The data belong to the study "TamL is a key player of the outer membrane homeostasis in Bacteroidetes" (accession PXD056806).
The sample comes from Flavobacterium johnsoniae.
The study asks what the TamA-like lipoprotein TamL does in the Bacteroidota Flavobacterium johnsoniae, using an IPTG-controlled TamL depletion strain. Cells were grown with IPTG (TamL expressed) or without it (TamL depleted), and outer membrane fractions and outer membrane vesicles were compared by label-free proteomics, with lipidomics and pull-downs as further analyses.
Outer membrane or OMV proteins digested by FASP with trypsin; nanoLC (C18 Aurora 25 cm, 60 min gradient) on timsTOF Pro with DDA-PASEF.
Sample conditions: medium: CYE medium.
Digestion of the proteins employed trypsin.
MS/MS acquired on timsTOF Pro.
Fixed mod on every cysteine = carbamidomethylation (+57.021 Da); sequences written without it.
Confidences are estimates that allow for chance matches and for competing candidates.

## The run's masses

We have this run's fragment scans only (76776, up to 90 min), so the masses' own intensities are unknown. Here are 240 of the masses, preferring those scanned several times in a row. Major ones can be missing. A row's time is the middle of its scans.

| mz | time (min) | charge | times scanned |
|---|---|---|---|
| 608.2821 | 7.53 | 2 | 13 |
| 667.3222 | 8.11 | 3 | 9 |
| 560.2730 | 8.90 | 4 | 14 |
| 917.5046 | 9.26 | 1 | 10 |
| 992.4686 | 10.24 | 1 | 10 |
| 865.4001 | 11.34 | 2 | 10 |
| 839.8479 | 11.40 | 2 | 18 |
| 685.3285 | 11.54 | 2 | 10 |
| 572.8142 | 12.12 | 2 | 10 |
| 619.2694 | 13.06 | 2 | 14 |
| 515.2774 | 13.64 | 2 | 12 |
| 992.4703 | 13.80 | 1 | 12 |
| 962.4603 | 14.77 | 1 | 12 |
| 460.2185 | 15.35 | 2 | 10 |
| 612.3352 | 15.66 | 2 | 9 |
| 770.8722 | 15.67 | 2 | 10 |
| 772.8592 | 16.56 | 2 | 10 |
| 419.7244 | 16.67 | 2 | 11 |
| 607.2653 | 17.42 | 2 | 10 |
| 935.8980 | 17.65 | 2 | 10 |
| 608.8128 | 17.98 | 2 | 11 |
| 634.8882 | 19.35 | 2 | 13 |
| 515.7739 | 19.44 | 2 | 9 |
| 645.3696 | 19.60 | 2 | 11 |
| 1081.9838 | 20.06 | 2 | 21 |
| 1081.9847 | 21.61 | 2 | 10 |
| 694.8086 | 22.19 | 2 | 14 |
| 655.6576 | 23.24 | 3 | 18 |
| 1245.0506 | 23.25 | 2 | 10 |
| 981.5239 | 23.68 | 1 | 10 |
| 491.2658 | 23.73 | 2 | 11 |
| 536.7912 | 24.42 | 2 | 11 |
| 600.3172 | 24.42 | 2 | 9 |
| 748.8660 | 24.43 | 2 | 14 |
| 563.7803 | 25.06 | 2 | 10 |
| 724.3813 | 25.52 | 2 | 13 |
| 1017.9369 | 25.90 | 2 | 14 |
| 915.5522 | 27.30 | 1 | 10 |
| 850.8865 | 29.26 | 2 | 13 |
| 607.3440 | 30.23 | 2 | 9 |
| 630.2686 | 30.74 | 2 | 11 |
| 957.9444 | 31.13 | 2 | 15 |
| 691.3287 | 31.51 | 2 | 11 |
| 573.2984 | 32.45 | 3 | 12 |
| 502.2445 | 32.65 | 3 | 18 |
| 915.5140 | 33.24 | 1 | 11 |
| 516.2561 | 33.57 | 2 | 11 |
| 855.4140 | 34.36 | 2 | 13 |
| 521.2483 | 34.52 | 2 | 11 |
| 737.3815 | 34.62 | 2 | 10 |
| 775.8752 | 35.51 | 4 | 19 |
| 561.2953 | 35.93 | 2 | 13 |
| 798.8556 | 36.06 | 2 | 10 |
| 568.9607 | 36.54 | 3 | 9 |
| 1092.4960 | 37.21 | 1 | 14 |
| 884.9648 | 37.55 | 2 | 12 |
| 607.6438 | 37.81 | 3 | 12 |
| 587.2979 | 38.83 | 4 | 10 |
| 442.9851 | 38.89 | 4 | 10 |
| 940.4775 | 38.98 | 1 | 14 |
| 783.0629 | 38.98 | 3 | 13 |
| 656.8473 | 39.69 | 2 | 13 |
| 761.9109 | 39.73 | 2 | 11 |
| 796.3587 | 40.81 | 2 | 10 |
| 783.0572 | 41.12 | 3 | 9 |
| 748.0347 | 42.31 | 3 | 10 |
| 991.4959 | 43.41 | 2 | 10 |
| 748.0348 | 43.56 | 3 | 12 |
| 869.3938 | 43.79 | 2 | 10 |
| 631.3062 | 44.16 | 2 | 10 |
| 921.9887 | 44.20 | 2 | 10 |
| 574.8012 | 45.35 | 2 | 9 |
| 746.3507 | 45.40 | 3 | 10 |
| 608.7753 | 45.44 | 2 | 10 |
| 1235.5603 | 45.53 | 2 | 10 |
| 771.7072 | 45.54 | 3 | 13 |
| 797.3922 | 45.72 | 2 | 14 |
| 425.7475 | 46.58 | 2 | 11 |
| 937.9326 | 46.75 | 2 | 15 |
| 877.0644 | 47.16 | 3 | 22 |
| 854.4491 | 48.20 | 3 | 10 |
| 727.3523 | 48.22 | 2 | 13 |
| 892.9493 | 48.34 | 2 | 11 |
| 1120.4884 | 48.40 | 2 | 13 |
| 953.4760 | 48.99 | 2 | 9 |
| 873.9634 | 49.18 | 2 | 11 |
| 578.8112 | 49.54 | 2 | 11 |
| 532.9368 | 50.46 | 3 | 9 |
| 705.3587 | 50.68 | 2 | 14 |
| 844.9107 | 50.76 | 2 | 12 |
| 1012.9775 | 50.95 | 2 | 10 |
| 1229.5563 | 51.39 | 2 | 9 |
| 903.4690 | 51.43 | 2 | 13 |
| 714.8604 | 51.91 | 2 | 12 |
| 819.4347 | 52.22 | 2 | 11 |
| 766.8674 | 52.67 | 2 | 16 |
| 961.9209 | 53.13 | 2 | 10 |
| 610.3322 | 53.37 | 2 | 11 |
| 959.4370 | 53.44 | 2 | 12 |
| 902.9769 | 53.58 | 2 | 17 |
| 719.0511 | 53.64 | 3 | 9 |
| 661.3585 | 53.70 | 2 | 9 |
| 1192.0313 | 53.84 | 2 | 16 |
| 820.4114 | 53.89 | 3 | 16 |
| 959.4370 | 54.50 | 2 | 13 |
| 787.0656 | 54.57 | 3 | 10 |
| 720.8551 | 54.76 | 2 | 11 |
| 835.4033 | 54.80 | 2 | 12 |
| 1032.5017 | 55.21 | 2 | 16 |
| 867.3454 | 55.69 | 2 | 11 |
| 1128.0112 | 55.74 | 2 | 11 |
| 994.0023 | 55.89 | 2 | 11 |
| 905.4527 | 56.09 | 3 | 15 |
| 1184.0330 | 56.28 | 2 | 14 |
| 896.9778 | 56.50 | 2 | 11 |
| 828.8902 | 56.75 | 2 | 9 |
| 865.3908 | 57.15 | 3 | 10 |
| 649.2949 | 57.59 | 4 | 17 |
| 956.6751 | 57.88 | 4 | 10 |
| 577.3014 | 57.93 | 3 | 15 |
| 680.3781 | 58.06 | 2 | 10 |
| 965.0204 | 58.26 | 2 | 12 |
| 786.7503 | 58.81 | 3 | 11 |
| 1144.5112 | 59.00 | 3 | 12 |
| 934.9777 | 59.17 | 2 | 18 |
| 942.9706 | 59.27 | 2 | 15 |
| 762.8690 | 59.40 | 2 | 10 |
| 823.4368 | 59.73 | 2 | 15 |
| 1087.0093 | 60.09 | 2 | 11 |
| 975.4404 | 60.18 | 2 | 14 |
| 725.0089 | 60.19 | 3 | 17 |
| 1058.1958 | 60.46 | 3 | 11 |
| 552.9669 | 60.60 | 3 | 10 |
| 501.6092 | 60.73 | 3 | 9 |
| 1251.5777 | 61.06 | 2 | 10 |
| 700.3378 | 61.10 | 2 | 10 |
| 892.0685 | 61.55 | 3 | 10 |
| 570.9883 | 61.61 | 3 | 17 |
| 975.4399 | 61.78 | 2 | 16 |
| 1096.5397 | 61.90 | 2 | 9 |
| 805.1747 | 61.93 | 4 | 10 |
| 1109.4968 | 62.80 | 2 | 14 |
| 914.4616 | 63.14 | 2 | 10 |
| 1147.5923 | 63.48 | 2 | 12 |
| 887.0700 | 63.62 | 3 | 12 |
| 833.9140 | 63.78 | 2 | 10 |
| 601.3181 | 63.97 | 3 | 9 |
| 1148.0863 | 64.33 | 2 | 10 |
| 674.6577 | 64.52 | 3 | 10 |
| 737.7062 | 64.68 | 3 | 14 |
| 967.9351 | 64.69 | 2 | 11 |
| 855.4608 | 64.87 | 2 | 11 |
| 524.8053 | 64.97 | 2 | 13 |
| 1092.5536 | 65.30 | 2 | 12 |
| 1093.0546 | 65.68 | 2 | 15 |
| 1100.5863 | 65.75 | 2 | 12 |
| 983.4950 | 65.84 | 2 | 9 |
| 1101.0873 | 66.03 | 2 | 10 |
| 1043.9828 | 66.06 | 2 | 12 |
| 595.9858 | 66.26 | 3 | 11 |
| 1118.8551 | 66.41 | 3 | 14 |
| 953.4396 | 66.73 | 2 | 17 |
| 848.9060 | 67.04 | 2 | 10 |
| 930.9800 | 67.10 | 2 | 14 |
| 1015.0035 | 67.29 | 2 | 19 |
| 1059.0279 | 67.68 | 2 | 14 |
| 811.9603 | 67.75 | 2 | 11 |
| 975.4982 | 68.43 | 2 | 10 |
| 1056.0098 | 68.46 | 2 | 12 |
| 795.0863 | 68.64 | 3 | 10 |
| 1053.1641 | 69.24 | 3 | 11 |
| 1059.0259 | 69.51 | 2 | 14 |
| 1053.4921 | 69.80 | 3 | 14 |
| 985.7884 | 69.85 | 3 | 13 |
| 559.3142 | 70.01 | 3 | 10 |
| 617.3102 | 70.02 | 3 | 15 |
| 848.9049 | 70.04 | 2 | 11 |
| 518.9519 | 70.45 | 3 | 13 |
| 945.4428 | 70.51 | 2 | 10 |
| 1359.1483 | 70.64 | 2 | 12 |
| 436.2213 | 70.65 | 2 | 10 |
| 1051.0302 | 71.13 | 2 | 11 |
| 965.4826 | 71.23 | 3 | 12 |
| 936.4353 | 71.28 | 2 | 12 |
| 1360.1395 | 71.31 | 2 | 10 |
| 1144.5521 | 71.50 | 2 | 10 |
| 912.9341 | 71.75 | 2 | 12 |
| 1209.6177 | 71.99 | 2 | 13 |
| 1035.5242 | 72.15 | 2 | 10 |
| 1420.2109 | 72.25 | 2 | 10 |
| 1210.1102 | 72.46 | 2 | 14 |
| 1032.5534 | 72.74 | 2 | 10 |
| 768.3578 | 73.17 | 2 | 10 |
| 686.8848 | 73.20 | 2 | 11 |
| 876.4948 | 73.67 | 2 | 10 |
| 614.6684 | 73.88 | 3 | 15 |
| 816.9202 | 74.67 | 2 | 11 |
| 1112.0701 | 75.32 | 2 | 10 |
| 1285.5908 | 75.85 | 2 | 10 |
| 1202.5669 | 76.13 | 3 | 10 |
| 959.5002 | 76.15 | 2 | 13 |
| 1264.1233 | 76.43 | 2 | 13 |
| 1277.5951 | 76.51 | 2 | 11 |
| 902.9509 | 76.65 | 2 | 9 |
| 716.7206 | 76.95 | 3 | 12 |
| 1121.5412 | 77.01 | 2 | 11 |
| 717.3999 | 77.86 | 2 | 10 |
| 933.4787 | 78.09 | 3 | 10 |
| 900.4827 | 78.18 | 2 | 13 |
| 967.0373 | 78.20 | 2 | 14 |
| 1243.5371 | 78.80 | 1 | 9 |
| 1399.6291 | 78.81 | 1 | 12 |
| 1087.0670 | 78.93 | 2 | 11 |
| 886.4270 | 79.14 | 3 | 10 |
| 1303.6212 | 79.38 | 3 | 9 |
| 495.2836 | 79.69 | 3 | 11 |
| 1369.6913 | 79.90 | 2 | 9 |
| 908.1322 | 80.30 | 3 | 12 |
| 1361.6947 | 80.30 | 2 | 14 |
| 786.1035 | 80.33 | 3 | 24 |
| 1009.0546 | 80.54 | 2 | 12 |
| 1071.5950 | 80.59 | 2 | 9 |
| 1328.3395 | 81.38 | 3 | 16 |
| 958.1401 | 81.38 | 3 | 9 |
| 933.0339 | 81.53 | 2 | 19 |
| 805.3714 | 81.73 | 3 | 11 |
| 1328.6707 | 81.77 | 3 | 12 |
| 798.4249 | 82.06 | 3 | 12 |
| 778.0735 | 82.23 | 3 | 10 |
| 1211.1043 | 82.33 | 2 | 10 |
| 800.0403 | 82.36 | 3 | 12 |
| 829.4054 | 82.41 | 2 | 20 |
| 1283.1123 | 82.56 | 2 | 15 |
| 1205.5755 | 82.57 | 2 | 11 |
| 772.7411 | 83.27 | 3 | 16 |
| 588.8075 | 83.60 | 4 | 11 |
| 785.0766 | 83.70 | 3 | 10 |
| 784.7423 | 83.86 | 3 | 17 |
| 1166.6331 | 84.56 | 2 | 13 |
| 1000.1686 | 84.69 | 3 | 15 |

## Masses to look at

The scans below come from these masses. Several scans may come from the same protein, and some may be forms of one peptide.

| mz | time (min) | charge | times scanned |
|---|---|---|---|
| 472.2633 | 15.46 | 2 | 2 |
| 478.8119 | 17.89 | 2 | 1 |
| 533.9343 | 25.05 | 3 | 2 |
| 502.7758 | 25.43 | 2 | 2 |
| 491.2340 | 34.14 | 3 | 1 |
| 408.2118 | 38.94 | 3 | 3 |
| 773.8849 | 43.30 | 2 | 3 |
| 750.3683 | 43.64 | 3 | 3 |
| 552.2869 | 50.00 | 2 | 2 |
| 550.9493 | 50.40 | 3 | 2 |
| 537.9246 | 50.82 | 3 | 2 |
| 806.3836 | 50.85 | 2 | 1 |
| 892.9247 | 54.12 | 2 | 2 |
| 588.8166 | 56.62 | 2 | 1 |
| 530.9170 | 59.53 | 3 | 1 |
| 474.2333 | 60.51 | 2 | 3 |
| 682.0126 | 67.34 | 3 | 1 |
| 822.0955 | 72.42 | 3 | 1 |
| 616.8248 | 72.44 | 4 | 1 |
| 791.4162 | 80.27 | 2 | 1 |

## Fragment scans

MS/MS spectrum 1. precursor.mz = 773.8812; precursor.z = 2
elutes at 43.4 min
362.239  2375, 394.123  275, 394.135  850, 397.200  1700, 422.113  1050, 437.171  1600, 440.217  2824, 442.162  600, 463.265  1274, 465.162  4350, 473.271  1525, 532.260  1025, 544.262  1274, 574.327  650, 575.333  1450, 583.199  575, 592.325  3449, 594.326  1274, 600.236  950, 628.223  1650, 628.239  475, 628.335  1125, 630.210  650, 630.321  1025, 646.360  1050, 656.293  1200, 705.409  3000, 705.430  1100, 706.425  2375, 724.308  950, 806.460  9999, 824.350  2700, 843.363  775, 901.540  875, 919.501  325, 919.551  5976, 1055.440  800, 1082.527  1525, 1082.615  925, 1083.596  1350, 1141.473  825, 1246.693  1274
Labelled peaks: y3 at 362.239, int. DDY at 394.123, int. YYI at 440.217, int. DYY at 442.162, b4 at 465.162, y4-H2O at 473.271, y5-H2O at 574.327, y5 at 592.325, b5 at 628.223, y6 at 705.409, y7 at 806.460, b7-H2O at 824.350, y8-H2O at 901.540, y8 at 919.551, y9 at 1082.615
Top hit: ADDYYITITESKK - very high

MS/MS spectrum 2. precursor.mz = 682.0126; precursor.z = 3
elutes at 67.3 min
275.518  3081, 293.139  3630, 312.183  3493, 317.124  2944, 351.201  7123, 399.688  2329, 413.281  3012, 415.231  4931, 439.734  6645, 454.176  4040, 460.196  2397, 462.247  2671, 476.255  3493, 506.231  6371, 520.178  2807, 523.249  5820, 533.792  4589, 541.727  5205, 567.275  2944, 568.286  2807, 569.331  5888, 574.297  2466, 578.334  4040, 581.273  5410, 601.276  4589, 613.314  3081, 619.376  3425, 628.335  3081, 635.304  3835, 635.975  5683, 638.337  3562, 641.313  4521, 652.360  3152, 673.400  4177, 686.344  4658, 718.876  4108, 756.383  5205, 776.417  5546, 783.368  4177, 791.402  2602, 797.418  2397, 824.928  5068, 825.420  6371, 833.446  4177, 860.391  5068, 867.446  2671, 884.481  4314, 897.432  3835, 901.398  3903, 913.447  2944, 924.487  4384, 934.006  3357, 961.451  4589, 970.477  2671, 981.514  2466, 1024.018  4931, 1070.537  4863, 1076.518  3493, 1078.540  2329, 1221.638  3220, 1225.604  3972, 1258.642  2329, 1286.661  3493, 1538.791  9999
Labelled peaks: b4 at 506.231, y6 at 756.383, y15-H2O++ at 824.928, y15-NH3++ at 825.420, y8 at 970.477, b14 at 1538.791
Top hit: DVYQPTASIVVDHLNMNK - low

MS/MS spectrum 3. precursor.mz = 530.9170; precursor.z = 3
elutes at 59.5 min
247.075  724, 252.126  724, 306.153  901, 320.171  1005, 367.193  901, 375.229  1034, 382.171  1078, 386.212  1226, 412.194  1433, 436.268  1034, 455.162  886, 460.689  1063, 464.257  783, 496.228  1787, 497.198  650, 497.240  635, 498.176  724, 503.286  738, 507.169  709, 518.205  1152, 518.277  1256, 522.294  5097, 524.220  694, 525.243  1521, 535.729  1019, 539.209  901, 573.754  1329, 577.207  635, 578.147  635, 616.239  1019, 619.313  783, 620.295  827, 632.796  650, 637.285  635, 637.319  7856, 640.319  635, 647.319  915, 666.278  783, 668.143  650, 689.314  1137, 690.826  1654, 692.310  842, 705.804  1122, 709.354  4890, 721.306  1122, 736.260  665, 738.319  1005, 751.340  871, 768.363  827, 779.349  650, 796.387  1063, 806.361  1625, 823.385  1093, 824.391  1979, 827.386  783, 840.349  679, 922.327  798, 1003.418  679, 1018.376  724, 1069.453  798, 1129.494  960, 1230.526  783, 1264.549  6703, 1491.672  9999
Labelled peaks: int. MD at 247.075, y3 at 375.229, b7++ at 412.194, a4 at 436.268, b4 at 464.257, y4 at 522.294, parent-NH3+++ at 525.243, y5-H2O at 619.313, y5-NH3 at 620.295, y5 at 637.319, y11++ at 689.314, b6-NH3 at 692.310, b6 at 709.354, y6-NH3 at 751.340, y6 at 768.363, b7-NH3 at 806.361, b7 at 823.385, b9 at 1069.453, y10 at 1264.549, y12 at 1491.672
Top hit: VNLHMNNMDFIDK - very high

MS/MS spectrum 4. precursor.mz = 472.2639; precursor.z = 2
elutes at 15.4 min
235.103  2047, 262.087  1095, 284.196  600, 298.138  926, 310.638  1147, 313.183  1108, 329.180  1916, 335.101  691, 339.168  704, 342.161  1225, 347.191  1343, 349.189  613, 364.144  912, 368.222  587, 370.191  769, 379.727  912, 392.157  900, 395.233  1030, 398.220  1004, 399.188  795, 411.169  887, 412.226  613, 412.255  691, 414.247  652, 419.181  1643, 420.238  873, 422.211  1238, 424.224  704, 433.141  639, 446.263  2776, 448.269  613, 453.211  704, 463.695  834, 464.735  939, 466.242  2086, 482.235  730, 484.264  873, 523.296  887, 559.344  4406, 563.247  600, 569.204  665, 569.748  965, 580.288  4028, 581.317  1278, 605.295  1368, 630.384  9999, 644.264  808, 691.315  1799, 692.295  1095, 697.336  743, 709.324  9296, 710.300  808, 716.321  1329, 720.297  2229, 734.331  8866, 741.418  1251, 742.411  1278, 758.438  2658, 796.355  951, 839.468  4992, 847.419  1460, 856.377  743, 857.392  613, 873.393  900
Labelled peaks: int. AIV at 284.196, y3-H2O at 329.180, y3 at 347.191, y7++ at 379.727, int. QAIV at 412.255, y4 at 446.263, y5 at 559.344, y6 at 630.384, y7-NH3 at 741.418, y7 at 758.438
Top hit: NAQAIVEAK - very high

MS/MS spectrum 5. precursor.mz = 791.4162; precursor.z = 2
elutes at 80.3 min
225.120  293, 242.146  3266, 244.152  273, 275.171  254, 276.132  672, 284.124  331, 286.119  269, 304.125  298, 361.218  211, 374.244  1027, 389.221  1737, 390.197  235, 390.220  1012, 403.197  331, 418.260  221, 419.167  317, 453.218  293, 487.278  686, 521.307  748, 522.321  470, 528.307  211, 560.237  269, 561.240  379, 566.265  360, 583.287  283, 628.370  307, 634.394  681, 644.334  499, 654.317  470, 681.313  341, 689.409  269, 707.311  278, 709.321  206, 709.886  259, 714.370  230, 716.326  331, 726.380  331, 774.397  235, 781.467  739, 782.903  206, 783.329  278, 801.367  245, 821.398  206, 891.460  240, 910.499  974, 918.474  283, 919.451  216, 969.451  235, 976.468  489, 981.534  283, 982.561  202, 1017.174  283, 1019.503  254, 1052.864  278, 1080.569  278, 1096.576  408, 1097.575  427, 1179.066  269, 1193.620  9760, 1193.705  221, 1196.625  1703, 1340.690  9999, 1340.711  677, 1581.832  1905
Labelled peaks: b2-NH3 at 225.120, b2 at 242.146, y3 at 275.171, int. QF at 276.132, int. PDA at 284.124, a3 at 361.218, y4 at 374.244, b3 at 389.221, y5 at 521.307, int. PDAEF at 560.237, b5-H2O at 583.287, y6 at 634.394, b6-H2O at 654.317, y7 at 781.467, parent-NH3++ at 782.903, b7 at 801.367, y8 at 910.499, y9 at 981.534, y10 at 1096.576, y10 13C at 1097.575, y11 at 1193.620, y12 at 1340.690, parent at 1581.832
Top hit: LQFPDAEFLFVGAK - very high

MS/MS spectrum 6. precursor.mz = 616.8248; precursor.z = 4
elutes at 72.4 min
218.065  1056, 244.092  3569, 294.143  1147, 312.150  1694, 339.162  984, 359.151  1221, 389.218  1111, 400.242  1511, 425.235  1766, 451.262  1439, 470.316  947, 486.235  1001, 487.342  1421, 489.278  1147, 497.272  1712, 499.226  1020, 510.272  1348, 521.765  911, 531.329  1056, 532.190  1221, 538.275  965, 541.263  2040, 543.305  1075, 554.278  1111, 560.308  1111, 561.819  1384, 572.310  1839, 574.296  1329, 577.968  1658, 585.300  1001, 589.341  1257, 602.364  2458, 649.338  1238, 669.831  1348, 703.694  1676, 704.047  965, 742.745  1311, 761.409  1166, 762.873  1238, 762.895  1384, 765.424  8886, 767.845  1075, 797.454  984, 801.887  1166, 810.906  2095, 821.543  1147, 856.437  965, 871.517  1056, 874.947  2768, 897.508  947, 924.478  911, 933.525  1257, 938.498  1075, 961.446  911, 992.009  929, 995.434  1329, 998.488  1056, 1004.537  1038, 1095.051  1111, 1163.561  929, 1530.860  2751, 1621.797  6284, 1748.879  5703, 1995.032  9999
Labelled peaks: b2 at 244.092, b3-H2O at 339.162, y4-NH3 at 470.316, y4 at 487.342, y8++ at 497.272, y5 at 602.364, y11++ at 669.831, y6 at 765.424, y14-H2O++ at 801.887, y14++ at 810.906, y15++ at 874.947, y16++ at 924.478, y15 at 1748.879, y17 at 1995.032
Top hit: ENLLFVKPNATDEDLYDALKR - very high

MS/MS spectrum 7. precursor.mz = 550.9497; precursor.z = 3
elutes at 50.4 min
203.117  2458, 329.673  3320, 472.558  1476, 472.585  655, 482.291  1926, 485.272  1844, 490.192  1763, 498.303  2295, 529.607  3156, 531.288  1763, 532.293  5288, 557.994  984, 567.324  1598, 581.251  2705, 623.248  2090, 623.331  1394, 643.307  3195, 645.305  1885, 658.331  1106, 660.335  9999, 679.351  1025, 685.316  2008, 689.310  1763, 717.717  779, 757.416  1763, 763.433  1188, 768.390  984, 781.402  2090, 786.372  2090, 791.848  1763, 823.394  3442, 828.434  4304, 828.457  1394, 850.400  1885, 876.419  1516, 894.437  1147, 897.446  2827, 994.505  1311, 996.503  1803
Labelled peaks: b6++ at 329.673, b5 at 498.303, y4 at 531.288, y5-NH3 at 643.307, b6 at 658.331, y5 at 660.335, b7 at 757.416, y6 at 823.394, b8 at 828.434, y7-H2O at 876.419, y7 at 894.437
Top hit: KANAICVAYENLER - high

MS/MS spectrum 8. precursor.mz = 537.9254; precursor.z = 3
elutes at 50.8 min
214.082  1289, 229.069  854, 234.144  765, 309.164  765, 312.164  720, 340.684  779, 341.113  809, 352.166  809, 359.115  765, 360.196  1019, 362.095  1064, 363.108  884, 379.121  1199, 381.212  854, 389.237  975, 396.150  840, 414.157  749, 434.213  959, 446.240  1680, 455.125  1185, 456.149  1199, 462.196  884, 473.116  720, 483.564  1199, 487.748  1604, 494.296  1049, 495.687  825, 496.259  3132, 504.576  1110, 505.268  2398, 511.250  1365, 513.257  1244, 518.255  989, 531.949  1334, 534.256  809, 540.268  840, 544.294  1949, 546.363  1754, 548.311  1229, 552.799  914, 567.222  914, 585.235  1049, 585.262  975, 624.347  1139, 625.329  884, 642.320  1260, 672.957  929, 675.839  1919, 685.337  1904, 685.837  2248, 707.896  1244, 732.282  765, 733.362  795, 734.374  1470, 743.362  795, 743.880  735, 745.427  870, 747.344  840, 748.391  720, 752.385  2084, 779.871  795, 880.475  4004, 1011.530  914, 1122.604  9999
Labelled peaks: y2 at 234.144, b3-H2O at 341.113, b3 at 359.115, y3 at 381.212, y4 at 494.296, y8-H2O++ at 496.259, y8++ at 505.268, y9-H2O++ at 552.799, b5-H2O at 585.235, y11-H2O++ at 675.839, b6 at 732.282, y6-H2O at 734.374, y6 at 752.385, y7 at 880.475, y9 at 1122.604
Top hit: ENDMLEKEEIFSK - very high

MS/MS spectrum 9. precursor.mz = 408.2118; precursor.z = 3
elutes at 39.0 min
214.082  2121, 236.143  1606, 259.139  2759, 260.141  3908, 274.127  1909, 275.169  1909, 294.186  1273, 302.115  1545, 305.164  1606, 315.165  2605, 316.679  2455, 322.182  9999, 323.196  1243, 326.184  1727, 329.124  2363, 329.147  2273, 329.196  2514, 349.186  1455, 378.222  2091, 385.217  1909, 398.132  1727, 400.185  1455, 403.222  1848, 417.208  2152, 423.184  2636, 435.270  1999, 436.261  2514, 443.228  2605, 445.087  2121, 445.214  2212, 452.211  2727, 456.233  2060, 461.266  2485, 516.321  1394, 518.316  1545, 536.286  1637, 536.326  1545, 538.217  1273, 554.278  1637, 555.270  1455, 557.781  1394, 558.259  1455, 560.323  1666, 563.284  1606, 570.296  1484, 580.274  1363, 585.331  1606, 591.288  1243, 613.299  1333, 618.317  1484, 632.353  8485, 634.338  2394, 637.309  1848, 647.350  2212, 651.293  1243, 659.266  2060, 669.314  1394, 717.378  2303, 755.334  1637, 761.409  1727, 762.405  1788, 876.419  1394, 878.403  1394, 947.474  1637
Labelled peaks: -
Top hit: unassigned

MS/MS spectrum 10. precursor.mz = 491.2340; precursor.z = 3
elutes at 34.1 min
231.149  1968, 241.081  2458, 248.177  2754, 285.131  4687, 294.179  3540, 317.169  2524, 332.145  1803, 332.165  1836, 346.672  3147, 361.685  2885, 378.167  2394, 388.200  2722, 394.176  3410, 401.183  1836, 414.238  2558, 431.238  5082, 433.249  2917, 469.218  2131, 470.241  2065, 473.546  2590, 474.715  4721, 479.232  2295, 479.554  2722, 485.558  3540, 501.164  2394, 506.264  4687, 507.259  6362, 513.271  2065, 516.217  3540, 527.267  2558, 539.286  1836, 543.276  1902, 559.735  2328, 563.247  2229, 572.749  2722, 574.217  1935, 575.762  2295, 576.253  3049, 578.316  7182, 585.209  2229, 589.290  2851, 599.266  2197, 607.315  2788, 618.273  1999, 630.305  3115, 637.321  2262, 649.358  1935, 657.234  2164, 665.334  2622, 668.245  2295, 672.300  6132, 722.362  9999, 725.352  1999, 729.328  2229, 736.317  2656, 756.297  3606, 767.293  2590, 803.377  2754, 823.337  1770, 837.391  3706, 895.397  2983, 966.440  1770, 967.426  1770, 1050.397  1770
Labelled peaks: a2 at 248.177, y2 at 294.179, y6++ at 361.685, int. FTE at 378.167, y3 at 431.238, y8-H2O++ at 474.715, parent-NH3+++ at 485.558, b4 at 506.264, y4 at 578.316, b5-NH3 at 618.273, y5 at 665.334, y11++ at 672.300, y6 at 722.362, y7 at 837.391, y8 at 966.440
Top hit: KFTEEDGSFHFK - very high

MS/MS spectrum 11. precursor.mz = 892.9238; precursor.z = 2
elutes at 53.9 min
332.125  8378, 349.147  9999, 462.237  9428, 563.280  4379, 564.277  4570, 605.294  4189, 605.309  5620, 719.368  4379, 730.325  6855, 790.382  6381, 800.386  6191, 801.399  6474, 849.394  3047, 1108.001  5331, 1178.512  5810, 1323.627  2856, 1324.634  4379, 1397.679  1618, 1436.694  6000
Labelled peaks: b3-NH3 at 332.125, b3 at 349.147, b4 at 462.237, b5 at 563.280, y7 at 790.382, y14++ at 800.386, y12 at 1323.627, y12 13C at 1324.634, y13 at 1436.694
Top hit: NAYITNGNFSVVDENK - high

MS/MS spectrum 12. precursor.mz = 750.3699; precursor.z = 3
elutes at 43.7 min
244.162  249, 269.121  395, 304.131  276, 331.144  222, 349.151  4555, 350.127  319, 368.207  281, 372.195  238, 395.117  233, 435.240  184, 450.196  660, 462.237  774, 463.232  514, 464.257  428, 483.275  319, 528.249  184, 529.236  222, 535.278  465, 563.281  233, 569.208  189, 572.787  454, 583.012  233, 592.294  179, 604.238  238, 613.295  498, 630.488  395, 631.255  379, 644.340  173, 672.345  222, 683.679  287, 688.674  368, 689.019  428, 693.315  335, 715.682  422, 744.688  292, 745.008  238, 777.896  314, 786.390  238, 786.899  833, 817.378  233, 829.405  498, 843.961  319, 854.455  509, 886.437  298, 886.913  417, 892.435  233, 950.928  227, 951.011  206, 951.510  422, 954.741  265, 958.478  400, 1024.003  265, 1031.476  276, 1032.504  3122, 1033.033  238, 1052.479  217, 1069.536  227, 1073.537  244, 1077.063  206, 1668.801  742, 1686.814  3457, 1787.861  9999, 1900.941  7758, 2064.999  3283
Compared with scan 11, the neutral mass is about 464.25 Da heavier. Shared peaks include that scan's b3, b4 and b5. Shifted by that mass, divided by the ion's charge: that scan's y12 to 1787.861 (y16 here), y13 to 1900.941 (y17 here), y14++ to 1032.504 (y18++ here).
Labelled peaks: y2 at 244.162, b3-H2O at 331.144, b3 at 349.151, b4 at 462.237, y4-H2O at 464.257, b5 at 563.281, y18+++ at 688.674, parent-NH3+++ at 744.688, y14-NH3++ at 777.896, y14++ at 786.390, y18-NH3++ at 1024.003, y18++ at 1032.504, y15-H2O at 1668.801, y15 at 1686.814, y16 at 1787.861, y17 at 1900.941
Top hit: NAYITN[Deamidated]GNFSVVDENKHTPK - moderate; or NAYITNGN[Deamidated]FSVVDENKHTPK - very low
The fragments leave the site open.

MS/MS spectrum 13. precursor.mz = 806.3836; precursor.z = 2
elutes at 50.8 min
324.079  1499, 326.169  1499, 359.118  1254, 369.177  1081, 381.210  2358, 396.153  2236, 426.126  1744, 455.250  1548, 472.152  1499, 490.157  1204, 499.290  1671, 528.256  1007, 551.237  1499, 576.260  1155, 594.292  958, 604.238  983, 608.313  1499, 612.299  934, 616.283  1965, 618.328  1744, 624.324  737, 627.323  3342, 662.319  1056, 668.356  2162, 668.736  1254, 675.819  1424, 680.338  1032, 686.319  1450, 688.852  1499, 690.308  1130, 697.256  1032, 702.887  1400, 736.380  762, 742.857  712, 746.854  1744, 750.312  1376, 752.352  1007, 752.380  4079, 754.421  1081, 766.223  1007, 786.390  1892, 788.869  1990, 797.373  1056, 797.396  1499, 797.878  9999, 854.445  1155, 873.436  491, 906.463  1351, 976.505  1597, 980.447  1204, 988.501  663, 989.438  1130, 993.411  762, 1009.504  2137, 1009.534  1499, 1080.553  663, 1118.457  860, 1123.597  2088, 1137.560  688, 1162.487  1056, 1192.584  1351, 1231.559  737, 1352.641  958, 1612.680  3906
The same neutral mass as scan 8, at another charge and at about the same time. The peaks in common include that scan's b3, y3 and y6.
Labelled peaks: b3 at 359.118, y3 at 381.210, b4-H2O at 472.152, b4 at 490.157, b10++ at 616.283, y10-H2O++ at 618.328, y10++ at 627.323, y6 at 752.380, parent-H2O++ at 797.373, parent-NH3++ at 797.878, b8 at 989.438, y8 at 1009.534, b9 at 1118.457, b10 at 1231.559
Top hit: ENDMLEKEEIFSK - very high

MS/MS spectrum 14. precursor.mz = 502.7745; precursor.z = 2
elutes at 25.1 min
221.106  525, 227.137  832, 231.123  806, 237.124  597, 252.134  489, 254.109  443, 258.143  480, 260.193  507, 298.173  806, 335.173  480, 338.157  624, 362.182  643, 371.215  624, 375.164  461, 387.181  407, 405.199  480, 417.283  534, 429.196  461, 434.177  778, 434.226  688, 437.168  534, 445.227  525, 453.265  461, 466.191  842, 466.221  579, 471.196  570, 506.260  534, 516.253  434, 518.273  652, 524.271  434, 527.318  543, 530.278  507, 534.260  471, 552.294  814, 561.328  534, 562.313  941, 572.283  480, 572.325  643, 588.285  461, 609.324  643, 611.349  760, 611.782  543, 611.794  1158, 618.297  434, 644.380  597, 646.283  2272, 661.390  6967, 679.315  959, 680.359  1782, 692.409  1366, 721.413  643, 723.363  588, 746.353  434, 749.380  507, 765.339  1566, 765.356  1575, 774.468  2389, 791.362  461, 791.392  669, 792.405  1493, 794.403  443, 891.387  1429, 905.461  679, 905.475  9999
Labelled peaks: y2 at 260.193, y4 at 552.294, y5 at 609.324, int. PQAGYE at 646.283, y6 at 680.359, y7-NH3 at 791.392, y8 at 905.475
Top hit: VPQAGYEIK - very high

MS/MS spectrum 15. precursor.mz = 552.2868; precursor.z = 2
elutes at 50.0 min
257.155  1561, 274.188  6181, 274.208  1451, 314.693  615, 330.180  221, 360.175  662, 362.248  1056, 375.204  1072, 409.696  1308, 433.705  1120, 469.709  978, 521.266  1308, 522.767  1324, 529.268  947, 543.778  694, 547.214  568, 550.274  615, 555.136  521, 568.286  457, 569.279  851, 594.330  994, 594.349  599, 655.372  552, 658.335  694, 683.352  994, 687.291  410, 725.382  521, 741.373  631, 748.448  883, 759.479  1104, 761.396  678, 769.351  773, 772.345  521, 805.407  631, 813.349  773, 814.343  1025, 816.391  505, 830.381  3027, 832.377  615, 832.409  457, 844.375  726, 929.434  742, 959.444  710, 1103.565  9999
Labelled peaks: y2 at 274.188, parent-NH3++ at 543.778, b4-H2O at 550.274, b4 at 568.286, y5 at 683.352, b6-NH3 at 813.349, b6 at 830.381, b7 at 929.434, parent at 1103.565
Top hit: RTYFFDVR - very high

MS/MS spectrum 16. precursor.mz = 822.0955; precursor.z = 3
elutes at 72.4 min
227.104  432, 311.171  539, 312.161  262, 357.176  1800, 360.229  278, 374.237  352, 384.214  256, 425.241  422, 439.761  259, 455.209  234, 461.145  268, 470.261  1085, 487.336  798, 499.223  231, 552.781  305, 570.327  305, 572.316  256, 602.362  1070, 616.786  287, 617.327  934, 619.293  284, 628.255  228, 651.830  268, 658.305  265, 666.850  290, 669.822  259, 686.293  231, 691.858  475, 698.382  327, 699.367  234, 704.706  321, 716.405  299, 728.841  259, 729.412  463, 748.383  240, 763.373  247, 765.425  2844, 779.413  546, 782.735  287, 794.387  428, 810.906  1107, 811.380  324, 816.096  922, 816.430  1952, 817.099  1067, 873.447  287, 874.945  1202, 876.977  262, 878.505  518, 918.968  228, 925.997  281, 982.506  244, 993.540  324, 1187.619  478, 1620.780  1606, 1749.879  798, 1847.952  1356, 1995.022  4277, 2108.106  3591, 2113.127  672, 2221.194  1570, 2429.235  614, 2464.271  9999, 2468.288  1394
Same neutral mass as scan 6, in a different charge state and at about the same time. Recurring here: scan 6's y4, y5, y6, y11++, y14++, y15++ and y17.
Labelled peaks: b3 at 357.176, int. LFV at 360.229, y7++ at 439.761, b4 at 470.261, y4 at 487.336, y9-H2O++ at 552.781, y5 at 602.362, b5 at 617.327, int. PNATDE at 628.255, y11++ at 669.822, b6-H2O at 698.382, b6-NH3 at 699.367, b6 at 716.405, y6 at 765.425, y14++ at 810.906, parent-H2O+++ at 816.096, parent-NH3+++ at 816.430, y15++ at 874.945, y7 at 878.505, y8 at 993.540, y14 at 1620.780, y16 at 1847.952, y17 at 1995.022, y18 at 2108.106, y19 at 2221.194, parent at 2464.271
Top hit: ENLLFVKPNATDEDLYDALKR - very high

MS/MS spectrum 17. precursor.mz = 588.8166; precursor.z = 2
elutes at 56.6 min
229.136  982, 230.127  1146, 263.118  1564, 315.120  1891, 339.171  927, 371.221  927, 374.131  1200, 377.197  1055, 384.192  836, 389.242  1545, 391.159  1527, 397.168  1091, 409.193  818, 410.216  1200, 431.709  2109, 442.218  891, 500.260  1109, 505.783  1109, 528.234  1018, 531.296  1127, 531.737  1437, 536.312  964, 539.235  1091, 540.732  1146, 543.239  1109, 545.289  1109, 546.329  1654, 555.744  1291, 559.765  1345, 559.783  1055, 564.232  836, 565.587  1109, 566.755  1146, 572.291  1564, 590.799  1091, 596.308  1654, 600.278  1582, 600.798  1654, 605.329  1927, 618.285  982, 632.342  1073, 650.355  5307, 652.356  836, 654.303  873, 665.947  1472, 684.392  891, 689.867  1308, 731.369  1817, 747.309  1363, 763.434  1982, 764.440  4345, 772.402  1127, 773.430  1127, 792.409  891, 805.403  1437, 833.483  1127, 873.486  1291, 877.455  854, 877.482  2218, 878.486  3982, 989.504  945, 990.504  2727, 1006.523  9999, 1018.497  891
Labelled peaks: y3 at 389.242, y4 at 536.312, y5-H2O at 632.342, y5 at 650.355, y6 at 763.434, y7 at 877.482, y8-NH3 at 989.504, y8 at 1006.523
Top hit: AVENINFEIK - very high

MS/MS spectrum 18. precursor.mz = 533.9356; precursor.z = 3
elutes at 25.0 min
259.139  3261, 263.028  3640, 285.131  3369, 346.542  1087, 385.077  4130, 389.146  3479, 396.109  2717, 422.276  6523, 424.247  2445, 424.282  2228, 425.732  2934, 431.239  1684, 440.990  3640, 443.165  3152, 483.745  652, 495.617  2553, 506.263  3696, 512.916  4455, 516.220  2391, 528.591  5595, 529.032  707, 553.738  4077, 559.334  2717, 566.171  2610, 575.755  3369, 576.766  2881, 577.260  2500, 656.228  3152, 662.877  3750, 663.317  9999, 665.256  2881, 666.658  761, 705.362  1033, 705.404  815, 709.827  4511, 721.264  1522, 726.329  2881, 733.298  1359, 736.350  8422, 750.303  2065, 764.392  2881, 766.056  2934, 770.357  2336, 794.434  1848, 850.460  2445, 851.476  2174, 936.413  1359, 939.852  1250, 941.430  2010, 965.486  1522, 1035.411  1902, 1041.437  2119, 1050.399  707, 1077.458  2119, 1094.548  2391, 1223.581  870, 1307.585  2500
Compared with scan 10, the neutral mass is about 128.10 Da heavier. Recurring here: scan 10's b4. Moved by the same mass, divided by the ion's charge: scan 10's y2 to 422.276 (y3 here), y3 to 559.334 (y4 here), y6 to 850.460 (y7 here), y6++ to 425.732 (y7++ here), y7 to 965.486 (y8 here).
Labelled peaks: b2-NH3 at 259.139, y3 at 422.276, y7++ at 425.732, b4 at 506.263, y4 at 559.334, b6-NH3 at 733.298, y12++ at 736.350, y7 at 850.460, y8 at 965.486, b9 at 1041.437, y9 at 1094.548, y10 at 1223.581, b11-H2O at 1307.585
Top hit: KFTEEDGSFHFKK - very high

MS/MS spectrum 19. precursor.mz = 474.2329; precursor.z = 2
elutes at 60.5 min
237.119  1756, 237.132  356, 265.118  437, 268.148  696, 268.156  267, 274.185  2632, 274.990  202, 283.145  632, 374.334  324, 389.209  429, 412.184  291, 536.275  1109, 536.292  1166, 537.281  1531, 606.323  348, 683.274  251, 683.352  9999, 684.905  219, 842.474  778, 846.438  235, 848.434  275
Relative to scan 15, the neutral mass is about 156.11 Da lighter. The peaks in common include scan 15's y2 and y5. Shifted by that mass: that scan's b4 to 412.184 (b3 here).
Labelled peaks: a2 at 237.119, b2 at 265.118, y2 at 274.185, y3 at 389.209, b3 at 412.184, y4 at 536.275, y5 at 683.352
Top hit: TYFFDVR - very high

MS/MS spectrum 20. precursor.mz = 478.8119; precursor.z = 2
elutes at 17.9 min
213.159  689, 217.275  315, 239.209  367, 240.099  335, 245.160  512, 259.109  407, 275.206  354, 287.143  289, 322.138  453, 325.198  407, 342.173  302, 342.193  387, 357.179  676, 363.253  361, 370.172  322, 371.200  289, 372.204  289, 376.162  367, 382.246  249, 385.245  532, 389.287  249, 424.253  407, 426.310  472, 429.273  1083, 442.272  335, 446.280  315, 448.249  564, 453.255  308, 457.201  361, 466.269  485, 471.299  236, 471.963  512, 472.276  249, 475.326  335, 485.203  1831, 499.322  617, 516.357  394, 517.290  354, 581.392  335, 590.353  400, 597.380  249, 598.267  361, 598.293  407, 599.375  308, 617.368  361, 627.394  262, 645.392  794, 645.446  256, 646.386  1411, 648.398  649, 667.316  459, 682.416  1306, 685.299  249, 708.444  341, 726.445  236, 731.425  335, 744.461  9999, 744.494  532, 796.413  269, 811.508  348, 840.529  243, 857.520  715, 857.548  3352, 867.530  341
Labelled peaks: b2 at 213.159, y2 at 275.206, int. VEQ at 357.179, y7++ at 429.273, y4-NH3 at 499.322, y4 at 516.357, y5-H2O at 627.394, y5 at 645.392, b6 at 682.416, y6-H2O at 726.445, y6 at 744.461, y7-NH3 at 840.529, y7 at 857.548
Top hit: VIVEQIKK - very high

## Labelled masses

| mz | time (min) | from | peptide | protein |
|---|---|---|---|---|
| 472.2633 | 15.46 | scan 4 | NAQAIVEAK | murG |
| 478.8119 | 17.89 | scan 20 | VIVEQIKK | murG |
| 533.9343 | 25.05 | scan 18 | KFTEEDGSFHFKK | DNA-binding protein (A0A1M5PUZ5) |
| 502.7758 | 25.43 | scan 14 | VPQAGYEIK | murG |
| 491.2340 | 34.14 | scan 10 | KFTEEDGSFHFK | DNA-binding protein (A0A1M5PUZ5) |
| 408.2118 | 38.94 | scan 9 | no label | - |
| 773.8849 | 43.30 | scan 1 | ADDYYITITESKK | DNA-binding protein (A0A1M5PUZ5) |
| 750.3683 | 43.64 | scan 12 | NAYITN[Deamidated]GNFSVVDENKHTPK (uncertain) | Translocation and assembly module TamB C-terminal domain-containing protein (A5FB26), if the peptide is right |
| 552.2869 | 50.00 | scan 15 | RTYFFDVR | DNA-binding protein (A0A1M5PUZ5) |
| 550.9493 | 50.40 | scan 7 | KANAICVAYENLER | murG |
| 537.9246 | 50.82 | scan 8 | ENDMLEKEEIFSK | DNA-binding protein (A0A1M5PUZ5) |
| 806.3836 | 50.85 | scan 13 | ENDMLEKEEIFSK | DNA-binding protein (A0A1M5PUZ5) |
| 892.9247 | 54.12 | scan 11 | NAYITNGNFSVVDENK | Translocation and assembly module TamB C-terminal domain-containing protein (A5FB26) |
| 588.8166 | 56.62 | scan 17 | AVENINFEIK | ATP-binding cassette, subfamily B (A0A1M5UCF9) |
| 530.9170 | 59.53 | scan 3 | VNLHMNNMDFIDK | Translocation and assembly module TamB C-terminal domain-containing protein (A5FB26) |
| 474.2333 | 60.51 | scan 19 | TYFFDVR | DNA-binding protein (A0A1M5PUZ5) |
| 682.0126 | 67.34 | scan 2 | DVYQPTASIVVDHLNMNK (uncertain) | Translocation and assembly module TamB C-terminal domain-containing protein (A5FB26), if the peptide is right |
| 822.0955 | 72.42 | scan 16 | ENLLFVKPNATDEDLYDALKR | ATP-binding cassette, subfamily B (A0A1M5UCF9) |
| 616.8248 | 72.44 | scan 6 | ENLLFVKPNATDEDLYDALKR | ATP-binding cassette, subfamily B (A0A1M5UCF9) |
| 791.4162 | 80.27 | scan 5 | LQFPDAEFLFVGAK | murG |

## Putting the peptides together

- Scans 1, 8, 10, 13, 15, 18 and 19: 6 peptides of DNA-binding protein (SAMN05444388_10662, A0A1M5PUZ5). These scans cover residues 8-20, 27-34 and 38-62 of its 127 residues.
- Scans 3 and 11: 2 peptides of Translocation and assembly module TamB C-terminal domain-containing protein (Fjoh_4592, A5FB26). These scans cover residues 134-149 and 379-391 of its 1494 residues. Scans 2 and 12 may belong here too.
- Scans 4, 5, 7, 14 and 20: 5 peptides of UDP-N-acetylglucosamine--N-acetylmuramyl-(pentapeptide) pyrophosphoryl-undecaprenol N-acetylglucosamine transferase (murG, A5FIY3). These scans cover residues 29-42, 50-58, 140-153, 298-306 and 352-359 of its 361 residues.
- Scans 6, 16 and 17: 2 peptides of ATP-binding cassette, subfamily B (SAMN05444388_11398, A0A1M5UCF9). These scans cover residues 355-364 and 432-452 of its 581 residues.